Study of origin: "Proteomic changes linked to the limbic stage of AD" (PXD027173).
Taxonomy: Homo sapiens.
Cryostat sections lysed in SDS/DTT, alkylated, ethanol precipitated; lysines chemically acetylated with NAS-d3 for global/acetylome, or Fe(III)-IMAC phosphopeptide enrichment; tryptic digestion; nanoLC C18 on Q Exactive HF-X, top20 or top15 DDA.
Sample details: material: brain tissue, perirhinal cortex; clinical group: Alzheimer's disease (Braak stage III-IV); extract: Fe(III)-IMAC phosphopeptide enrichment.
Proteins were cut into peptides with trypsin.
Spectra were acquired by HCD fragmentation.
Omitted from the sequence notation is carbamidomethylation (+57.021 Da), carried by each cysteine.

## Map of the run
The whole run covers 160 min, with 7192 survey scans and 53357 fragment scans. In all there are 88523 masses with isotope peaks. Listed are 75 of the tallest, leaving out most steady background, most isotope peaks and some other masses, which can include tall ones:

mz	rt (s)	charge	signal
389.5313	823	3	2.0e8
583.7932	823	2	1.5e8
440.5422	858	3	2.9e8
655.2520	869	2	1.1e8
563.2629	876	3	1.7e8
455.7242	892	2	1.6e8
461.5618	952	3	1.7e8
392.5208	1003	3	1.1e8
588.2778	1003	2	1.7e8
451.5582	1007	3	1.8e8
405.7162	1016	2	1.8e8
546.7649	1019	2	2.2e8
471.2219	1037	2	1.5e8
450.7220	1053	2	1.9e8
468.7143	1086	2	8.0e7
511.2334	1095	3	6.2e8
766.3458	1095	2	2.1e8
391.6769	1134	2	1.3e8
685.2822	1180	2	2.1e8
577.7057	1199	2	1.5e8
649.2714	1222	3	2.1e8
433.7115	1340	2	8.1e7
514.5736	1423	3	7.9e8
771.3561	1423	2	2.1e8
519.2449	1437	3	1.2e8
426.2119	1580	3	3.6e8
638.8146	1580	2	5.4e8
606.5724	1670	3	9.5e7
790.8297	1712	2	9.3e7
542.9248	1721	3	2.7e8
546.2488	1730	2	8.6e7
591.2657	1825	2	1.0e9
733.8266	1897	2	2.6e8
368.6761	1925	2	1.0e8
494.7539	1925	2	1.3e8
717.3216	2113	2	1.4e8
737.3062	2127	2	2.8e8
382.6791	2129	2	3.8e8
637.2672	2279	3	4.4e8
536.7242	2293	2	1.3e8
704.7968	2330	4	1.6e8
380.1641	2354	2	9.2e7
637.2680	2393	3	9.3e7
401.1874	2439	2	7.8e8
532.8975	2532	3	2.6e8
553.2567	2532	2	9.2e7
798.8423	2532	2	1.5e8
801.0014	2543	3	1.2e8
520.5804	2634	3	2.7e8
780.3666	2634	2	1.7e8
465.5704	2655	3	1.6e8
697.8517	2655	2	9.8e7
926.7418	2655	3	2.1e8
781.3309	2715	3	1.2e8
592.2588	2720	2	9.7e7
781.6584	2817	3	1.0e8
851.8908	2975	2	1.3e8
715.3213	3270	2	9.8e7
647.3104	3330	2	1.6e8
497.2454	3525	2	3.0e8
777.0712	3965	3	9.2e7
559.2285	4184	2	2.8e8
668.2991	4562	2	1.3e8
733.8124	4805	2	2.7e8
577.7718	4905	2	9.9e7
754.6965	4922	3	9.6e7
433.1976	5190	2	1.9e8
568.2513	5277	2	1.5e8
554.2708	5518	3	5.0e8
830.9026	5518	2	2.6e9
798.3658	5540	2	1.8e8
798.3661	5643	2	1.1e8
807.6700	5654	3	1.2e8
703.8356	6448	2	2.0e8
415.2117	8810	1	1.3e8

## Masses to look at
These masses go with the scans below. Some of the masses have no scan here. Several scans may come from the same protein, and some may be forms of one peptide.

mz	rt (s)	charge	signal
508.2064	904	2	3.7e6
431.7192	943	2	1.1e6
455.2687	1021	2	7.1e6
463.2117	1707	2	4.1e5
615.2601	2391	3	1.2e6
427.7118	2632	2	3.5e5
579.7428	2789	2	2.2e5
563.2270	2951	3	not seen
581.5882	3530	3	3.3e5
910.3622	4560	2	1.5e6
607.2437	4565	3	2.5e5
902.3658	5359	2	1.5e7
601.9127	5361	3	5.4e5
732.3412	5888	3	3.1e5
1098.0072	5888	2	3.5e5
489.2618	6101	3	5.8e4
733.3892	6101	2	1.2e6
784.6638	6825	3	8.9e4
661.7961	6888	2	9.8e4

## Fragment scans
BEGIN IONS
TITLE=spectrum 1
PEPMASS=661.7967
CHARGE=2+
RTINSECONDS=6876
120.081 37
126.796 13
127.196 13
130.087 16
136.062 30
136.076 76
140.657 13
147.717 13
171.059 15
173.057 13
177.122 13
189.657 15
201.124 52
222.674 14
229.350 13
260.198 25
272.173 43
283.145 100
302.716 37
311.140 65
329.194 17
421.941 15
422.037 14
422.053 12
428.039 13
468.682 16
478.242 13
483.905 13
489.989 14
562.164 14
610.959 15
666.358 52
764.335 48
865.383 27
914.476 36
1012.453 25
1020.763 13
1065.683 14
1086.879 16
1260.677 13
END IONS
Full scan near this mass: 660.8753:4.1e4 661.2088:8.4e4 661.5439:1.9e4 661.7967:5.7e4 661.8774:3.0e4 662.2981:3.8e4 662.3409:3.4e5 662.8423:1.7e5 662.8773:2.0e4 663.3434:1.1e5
Leading candidate: YFFTPLDS[Phospho]PR - 90%
Identified fragments: 283.145 a2, 136.076 immonium Y, 311.140 b2, 666.358 y6-H3PO4, 764.335 y6, 272.173 y2, 120.081 immonium F, 914.476 y8-H3PO4, 865.383 y7, 1012.453 y8

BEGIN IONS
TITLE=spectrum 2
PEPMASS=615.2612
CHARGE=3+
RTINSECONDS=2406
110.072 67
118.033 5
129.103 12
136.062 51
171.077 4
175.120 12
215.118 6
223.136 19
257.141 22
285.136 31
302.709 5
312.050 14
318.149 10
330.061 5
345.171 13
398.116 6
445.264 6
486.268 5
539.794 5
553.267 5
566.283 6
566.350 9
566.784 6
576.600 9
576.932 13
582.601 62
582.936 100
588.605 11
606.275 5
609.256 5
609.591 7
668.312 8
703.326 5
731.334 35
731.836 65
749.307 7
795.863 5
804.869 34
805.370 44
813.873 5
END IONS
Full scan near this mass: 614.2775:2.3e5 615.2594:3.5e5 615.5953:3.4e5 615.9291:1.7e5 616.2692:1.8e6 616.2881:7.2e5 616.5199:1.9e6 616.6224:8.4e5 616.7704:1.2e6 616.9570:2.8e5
Leading candidate: HFGS[Phospho]TESITDEDGGRR - 85%
Identified fragments: 582.936 precursor-H3PO4+++ 13C, 110.072 immonium H, 582.601 precursor-H3PO4+++, 805.370 y15-H3PO4++ 13C, 731.334 y14-H3PO4++, 804.869 y15-H3PO4++, 285.136 b2, 257.141 a2, 223.136 y4++, 345.171 y6++, 175.120 y1, 668.312 y12++, 609.591 precursor-H2O+++ 13C, 445.264 y4, 609.256 precursor-H2O+++, 553.267 y10++

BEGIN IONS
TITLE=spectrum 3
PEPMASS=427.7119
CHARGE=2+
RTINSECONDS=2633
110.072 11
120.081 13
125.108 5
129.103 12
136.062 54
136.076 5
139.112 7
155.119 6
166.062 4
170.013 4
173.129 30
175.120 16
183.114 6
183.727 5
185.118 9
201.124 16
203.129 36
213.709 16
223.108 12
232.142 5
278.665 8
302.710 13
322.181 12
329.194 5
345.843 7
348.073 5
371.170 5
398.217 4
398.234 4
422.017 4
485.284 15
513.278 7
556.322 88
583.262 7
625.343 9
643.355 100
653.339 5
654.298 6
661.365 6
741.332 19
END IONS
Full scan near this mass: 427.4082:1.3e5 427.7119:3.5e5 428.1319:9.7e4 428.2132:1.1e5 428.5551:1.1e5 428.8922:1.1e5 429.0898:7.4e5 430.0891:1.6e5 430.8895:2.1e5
Leading candidate: LSAS[Phospho]QIR - 99%
Identified fragments: 643.355 y6-H3PO4, 556.322 y5-H3PO4, 173.129 a2, 741.332 y6, 175.120 y1, 201.124 b2, 485.284 y4-H3PO4, 322.181 y6-H3PO4++, 278.665 y5-H3PO4++, 583.262 y4, 183.114 b2-H2O, 654.298 y5, 371.170 y6++

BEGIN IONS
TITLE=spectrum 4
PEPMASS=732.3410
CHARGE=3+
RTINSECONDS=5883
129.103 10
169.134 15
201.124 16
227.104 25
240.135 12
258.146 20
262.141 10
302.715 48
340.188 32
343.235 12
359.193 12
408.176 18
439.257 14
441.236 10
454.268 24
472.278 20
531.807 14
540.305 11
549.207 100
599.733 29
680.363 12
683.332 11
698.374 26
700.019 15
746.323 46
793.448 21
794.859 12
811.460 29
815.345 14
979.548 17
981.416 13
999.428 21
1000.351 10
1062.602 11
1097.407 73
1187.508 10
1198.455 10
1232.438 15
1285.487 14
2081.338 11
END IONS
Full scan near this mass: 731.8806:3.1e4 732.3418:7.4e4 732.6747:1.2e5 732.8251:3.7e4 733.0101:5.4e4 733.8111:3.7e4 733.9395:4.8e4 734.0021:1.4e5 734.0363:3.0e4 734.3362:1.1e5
Leading candidate: LGSLTPEIVSTPSS[Phospho]PEEEDK - 98%
Identified fragments: 549.207 y9++, 1097.407 y9, 746.323 y6, 340.188 internal PEI, 811.460 b8, 599.733 y10++, 698.374 b7, 227.104 internal PE, 454.268 b5-H2O, 793.448 b8-H2O, 999.428 y9-H3PO4, 472.278 b5, 258.146 b3, 408.176 y7-H3PO4++, 979.548 b10-H2O, 201.124 internal SL, 439.257 internal PEIV, 815.345 y7-H3PO4, 1285.487 y11, 680.363 b7-H2O, 359.193 internal GSLT, 240.135 b3-H2O, 1187.508 y11-H3PO4, 129.103 y1-H2O, 441.236 internal LTPE, 1000.351 y8, 262.141 y2, 1198.455 y10

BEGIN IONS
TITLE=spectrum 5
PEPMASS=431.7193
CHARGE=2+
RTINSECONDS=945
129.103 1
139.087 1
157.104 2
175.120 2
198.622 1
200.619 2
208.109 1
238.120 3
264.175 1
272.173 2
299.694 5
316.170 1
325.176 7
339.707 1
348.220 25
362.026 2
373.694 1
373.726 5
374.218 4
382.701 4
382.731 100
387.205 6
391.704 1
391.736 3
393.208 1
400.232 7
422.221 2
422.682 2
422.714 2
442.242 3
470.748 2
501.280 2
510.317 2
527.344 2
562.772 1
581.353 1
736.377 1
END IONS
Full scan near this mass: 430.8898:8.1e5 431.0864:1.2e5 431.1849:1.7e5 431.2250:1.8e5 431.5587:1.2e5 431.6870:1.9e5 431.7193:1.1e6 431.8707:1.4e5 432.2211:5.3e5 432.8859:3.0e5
Leading candidate: S[Phospho]PAVRPR - 99%
Identified fragments: 382.731 precursor-H3PO4++, 348.220 y6++, 299.694 y5++, 238.120 b3-H3PO4, 175.120 y1, 422.714 precursor-H2O++, 272.173 y2, 527.344 y4, 510.317 y4-NH3, 339.707 y6-NH3++, 581.353 y5-NH3, 264.175 y4++

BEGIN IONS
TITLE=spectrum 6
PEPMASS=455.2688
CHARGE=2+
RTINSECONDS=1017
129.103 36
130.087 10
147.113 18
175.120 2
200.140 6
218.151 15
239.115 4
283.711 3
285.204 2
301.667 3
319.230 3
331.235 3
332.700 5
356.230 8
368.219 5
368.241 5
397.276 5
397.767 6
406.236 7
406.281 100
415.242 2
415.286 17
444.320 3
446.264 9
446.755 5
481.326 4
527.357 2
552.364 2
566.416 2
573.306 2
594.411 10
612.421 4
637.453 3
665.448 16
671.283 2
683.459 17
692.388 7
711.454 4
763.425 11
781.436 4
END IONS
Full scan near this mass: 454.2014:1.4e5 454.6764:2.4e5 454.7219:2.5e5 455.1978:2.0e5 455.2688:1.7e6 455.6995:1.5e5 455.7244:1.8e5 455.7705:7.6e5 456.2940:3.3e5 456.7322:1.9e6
Leading candidate: KRT[Phospho]LLAK - 99%
Identified fragments: 406.281 precursor-H3PO4++, 129.103 y1-H2O, 147.113 y1, 683.459 y6-H3PO4, 665.448 b6-H3PO4, 218.151 y2, 763.425 b6, 130.087 y1-NH3, 594.411 b5-H3PO4, 446.264 precursor-H2O++, 692.388 b5, 200.140 y2-H2O, 446.755 precursor-NH3++, 368.241 b3-H3PO4, 481.326 b4-H3PO4, 781.436 y6, 444.320 y4, 331.235 y3, 527.357 y5-H3PO4, 285.204 b2

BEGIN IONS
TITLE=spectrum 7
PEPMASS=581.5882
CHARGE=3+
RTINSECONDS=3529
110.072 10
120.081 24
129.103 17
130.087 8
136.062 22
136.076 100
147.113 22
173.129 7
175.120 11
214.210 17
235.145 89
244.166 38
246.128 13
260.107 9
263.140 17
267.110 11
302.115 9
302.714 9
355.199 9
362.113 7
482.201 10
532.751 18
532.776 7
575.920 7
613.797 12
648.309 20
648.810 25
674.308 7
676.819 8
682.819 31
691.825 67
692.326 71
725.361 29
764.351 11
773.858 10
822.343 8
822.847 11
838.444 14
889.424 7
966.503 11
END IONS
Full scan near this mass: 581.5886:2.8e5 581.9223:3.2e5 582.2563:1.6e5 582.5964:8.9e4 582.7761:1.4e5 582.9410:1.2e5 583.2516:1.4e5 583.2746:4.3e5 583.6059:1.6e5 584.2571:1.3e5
Leading candidate: VYSS[Phospho]MEQLSQHEPK - 95% / VYS[Phospho]SMEQLSQHEPK - 5%
Identified fragments under the best match: 136.076 immonium Y, 235.145 a2, 692.326 y12-H3PO4++ 13C, 691.825 y12-H3PO4++, 244.166 y2, 725.361 y6, 648.810 y11-H3PO4++ 13C, 147.113 y1, 648.309 y11-H3PO4++, 263.140 b2, 129.103 y1-H2O, 838.444 y7, 613.797 y10++, 267.110 internal HE, 966.503 y8, 822.847 y13++ 13C, 110.072 immonium H, 482.201 internal SQHE, 355.199 y3-H2O, 130.087 y1-NH3, 822.343 y13++

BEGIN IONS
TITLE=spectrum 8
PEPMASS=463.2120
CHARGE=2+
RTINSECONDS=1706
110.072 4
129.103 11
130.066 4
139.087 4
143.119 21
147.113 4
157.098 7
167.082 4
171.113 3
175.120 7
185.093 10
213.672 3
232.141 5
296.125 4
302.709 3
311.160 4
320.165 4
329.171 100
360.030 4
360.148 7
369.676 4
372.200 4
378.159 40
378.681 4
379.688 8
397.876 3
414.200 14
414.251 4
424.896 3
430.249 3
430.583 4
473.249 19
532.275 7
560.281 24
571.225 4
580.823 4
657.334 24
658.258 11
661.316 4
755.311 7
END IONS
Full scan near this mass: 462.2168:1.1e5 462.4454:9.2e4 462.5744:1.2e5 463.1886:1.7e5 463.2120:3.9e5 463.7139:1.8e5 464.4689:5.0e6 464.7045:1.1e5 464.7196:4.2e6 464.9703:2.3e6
Leading candidate: GLPSTAS[Phospho]GR - 90% / GLPST[Phospho]ASGR - 10%
Identified fragments under the best match: 329.171 y7-H3PO4++, 378.159 y7++, 657.334 y7-H3PO4, 560.281 y6-H3PO4, 143.119 a2, 473.249 y5-H3PO4, 658.258 y6, 185.093 internal PS, 157.098 internal PS-CO, 755.311 y7, 175.120 y1, 232.141 y2, 571.225 y5, 372.200 y4-H3PO4, 167.082 internal PS-H2O, 171.113 b2

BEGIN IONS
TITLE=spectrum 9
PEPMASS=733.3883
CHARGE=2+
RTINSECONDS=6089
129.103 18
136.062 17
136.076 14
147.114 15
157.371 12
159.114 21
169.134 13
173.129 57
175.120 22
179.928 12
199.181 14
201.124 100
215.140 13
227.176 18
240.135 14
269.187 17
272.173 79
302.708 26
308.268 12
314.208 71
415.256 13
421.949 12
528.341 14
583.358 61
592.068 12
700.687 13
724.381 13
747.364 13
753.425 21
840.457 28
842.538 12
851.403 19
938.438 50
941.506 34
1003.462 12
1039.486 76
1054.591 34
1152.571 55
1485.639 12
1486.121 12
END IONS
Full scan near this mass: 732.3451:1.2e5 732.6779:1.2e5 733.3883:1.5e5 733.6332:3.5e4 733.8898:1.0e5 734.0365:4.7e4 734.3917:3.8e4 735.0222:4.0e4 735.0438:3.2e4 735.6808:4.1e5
Leading candidate: SLILTSTS[Phospho]PTLPR - 85% / SLILTST[Phospho]SPTLPR - 10%
Identified fragments under the best match: 201.124 b2, 272.173 y2, 1039.486 y9, 314.208 b3, 583.358 y5, 173.129 a2, 1152.571 y10, 938.438 y8, 1054.591 y10-H3PO4, 941.506 y9-H3PO4, 840.457 y8-H3PO4, 175.120 y1, 753.425 y7-H3PO4, 851.403 y7, 227.176 internal LI, 199.181 internal LI-CO, 528.341 b5, 415.256 internal ILTS, 215.140 internal LT, 724.381 precursor-H2O++

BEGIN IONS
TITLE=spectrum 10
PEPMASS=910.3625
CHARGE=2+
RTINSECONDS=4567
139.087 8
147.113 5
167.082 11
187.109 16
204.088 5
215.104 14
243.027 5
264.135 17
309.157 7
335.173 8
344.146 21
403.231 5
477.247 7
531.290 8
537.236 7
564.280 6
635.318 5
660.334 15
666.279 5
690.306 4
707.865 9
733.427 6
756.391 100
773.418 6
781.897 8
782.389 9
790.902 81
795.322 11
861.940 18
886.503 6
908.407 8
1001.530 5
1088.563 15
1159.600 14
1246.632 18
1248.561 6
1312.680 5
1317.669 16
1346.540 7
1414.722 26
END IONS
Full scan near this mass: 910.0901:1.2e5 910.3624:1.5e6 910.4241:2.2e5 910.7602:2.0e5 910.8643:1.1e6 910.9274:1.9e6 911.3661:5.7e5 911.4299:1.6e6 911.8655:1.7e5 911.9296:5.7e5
Leading candidate: DVEMGNS[Phospho]VIEENEM[Oxidation]K - 99%
Identified fragments: 344.146 b3, 187.109 a2, 215.104 b2, 795.322 y6, 908.407 y7, 537.236 y4, 666.279 y5, 147.113 y1

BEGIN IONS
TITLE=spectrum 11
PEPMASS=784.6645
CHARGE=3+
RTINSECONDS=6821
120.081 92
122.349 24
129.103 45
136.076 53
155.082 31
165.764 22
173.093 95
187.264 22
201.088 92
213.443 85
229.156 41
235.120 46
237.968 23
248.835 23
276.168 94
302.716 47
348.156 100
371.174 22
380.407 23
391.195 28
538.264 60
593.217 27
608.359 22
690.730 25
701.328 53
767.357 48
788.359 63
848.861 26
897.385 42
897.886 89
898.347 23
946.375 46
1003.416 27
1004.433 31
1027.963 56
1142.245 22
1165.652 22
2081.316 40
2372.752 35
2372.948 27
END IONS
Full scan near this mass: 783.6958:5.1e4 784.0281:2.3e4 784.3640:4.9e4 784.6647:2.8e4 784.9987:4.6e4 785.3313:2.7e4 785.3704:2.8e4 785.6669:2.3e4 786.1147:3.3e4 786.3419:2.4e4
Leading candidate: AEFIPHLES[Phospho]EDDTSYFDTR - 99%
Identified fragments: 348.156 b3, 173.093 a2, 276.168 y2, 120.081 immonium F, 201.088 b2, 897.886 y15-H3PO4++ 13C, 788.359 y6, 538.264 y4, 701.328 y5, 136.076 immonium Y, 946.375 y15++, 235.120 internal PH, 897.385 y15-H3PO4++, 1004.433 y8, 391.195 y3, 848.861 y14-H3PO4++

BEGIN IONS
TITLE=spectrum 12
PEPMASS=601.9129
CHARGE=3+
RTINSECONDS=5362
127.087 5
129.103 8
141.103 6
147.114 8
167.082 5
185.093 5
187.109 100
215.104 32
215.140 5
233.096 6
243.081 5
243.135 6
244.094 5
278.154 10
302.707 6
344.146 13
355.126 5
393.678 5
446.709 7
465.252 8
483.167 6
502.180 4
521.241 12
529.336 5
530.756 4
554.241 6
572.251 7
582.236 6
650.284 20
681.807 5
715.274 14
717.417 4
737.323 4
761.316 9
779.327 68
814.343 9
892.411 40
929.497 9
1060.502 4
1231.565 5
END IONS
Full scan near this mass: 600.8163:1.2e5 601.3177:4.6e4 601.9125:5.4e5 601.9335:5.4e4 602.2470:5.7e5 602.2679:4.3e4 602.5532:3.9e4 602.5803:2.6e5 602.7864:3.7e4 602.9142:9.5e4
Compared with scan 10, the neutral mass is about 15.99 Da lighter. Shared peaks include that scan's b2, b3 and y1. Shifted by that mass: scan 10's y4 to 521.241, y5 to 650.284, y6 to 779.327, y7 to 892.411.
Leading candidate: DVEMGNS[Phospho]VIEENEMK - 99%
Identified fragments: 187.109 a2, 779.327 y6, 892.411 y7, 215.104 b2, 650.284 y5, 715.274 b7-H3PO4, 344.146 b3, 521.241 y4, 278.154 y2, 814.343 b8-H3PO4, 761.316 y6-H2O, 147.114 y1, 129.103 y1-H2O, 446.709 y7++, 243.135 internal IE, 1231.565 y11-H3PO4, 215.140 internal IE-CO, 244.094 internal EN, 681.807 y12-H3PO4++, 502.180 internal EENE, 530.756 y9-H3PO4++, 1060.502 y9-H3PO4

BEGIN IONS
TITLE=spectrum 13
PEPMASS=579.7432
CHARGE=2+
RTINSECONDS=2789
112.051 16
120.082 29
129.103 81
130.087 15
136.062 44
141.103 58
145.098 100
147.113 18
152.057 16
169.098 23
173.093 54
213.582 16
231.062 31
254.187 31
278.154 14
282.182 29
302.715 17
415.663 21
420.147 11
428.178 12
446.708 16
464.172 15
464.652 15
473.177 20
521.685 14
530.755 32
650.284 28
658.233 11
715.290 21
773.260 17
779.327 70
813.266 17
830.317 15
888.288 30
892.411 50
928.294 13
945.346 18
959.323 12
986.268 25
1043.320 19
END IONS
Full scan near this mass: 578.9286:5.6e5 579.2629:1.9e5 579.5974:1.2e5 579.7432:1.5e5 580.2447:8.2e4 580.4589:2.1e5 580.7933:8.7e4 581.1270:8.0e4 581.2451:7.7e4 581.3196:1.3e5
Relative to scan 12, the neutral mass is about 645.25 Da lighter. Recurring here: that scan's y1, y2, y5, y6, y7 and y7++.
Leading candidate: S[Phospho]VIEENEMK - 99%
Identified fragments: 129.103 y1-H2O, 779.327 y6, 892.411 y7, 530.755 precursor-H3PO4++, 282.182 b3-H3PO4, 650.284 y5, 169.098 b2-H3PO4, 147.113 y1, 446.708 y7++, 130.087 y1-NH3, 278.154 y2

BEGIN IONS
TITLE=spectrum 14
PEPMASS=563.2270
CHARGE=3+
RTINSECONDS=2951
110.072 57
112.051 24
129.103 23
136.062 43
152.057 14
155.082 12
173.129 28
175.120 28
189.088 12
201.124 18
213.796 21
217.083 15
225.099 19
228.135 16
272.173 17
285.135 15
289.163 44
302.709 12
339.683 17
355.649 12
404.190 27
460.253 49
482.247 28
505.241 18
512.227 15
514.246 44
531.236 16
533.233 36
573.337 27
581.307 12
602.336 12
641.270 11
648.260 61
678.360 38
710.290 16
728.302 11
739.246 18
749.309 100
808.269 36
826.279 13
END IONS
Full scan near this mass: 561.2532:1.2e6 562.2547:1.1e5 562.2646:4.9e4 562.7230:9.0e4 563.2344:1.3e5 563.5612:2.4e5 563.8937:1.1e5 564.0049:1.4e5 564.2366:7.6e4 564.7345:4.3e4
Against scan 2, the neutral mass is about 156.10 Da lighter. Recurring here: scan 2's b2 and y1. Shifted by that mass: that scan's y4 to 289.163 (y3 here).
Leading candidate: HFGS[Phospho]TESITDEDGGR - 80% / HFGST[Phospho]ESITDEDGGR - 15%
Identified fragments under the best match: 749.309 y7, 648.260 y6, 110.072 immonium H, 289.163 y3, 808.269 b7-H2O, 533.233 y5, 173.129 internal SI-CO, 175.120 y1, 404.190 y4, 739.246 b6, 201.124 internal SI, 512.227 b5-H3PO4, 217.083 internal ES, 285.135 b2, 826.279 b7, 189.088 internal ES-CO, 641.270 b6-H3PO4, 728.302 b7-H3PO4

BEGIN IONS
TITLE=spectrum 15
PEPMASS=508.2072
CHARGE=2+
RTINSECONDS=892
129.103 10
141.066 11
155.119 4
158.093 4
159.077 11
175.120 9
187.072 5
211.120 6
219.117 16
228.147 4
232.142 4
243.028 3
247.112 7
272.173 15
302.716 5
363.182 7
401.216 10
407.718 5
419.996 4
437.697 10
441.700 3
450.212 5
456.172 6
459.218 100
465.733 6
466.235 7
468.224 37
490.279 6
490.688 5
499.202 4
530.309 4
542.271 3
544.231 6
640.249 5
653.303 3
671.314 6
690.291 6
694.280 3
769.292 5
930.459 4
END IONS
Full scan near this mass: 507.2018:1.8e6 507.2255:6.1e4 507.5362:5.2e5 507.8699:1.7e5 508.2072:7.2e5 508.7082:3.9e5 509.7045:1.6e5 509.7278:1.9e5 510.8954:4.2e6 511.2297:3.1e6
Leading candidate: ARS[Phospho]EEMGR - 99%
Identified fragments: 459.218 precursor-H3PO4++, 175.120 y1, 363.182 y3, 211.120 b2-NH3, 690.291 y6-H3PO4, 232.142 y2, 499.202 precursor-H2O++, 158.093 y1-NH3, 228.147 b2

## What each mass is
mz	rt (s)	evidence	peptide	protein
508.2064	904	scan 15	ARS[Phospho]EEMGR	USP8
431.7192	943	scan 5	S[Phospho]PAVRPR	MAST1
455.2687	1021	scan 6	KRT[Phospho]LLAK	SLC1A3
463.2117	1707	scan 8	GLPSTAS[Phospho]GR (site uncertain)	CSNK1D
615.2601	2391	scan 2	HFGS[Phospho]TESITDEDGGRR	MAST1
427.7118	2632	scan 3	LSAS[Phospho]QIR	USP8
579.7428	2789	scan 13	S[Phospho]VIEENEMK	SLC1A3
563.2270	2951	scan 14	HFGS[Phospho]TESITDEDGGR (site uncertain)	MAST1
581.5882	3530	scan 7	VYSS[Phospho]MEQLSQHEPK (site uncertain)	MAST1
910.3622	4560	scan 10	DVEMGNS[Phospho]VIEENEM[Oxidation]K	SLC1A3
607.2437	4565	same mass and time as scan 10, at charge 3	DVEMGNS[Phospho]VIEENEM[Oxidation]K	SLC1A3
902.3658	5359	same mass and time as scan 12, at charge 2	DVEMGNS[Phospho]VIEENEMK	SLC1A3
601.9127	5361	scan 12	DVEMGNS[Phospho]VIEENEMK	SLC1A3
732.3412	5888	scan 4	LGSLTPEIVSTPSS[Phospho]PEEEDK	UBXN2B
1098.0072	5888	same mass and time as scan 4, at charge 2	LGSLTPEIVSTPSS[Phospho]PEEEDK	UBXN2B
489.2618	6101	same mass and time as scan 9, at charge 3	SLILTSTS[Phospho]PTLPR (site uncertain)	MAST1
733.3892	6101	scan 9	SLILTSTS[Phospho]PTLPR (site uncertain)	MAST1
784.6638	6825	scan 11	AEFIPHLES[Phospho]EDDTSYFDTR	MAST1
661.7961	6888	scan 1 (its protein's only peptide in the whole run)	YFFTPLDS[Phospho]PR	SEH1L (rests on one peptide)

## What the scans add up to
- Scans 2, 5, 7, 9, 11 and 14: 6 peptides of Microtubule-associated serine/threonine-protein kinase 1 (MAST1, Q9Y2H9). These scans cover residues 36-48, 136-158, 660-678 and 714-727 of its 1570 residues.
- Scans 3 and 15: 2 peptides of Ubiquitin carboxyl-terminal hydrolase 8 (USP8, P40818). These scans cover residues 639-646 and 757-763 of its 1118 residues.
- Scans 6, 10, 12 and 13: 3 peptides of Excitatory amino acid transporter 1 (SLC1A3, P43003). These scans cover residues 24-30 and 506-520 of its 542 residues.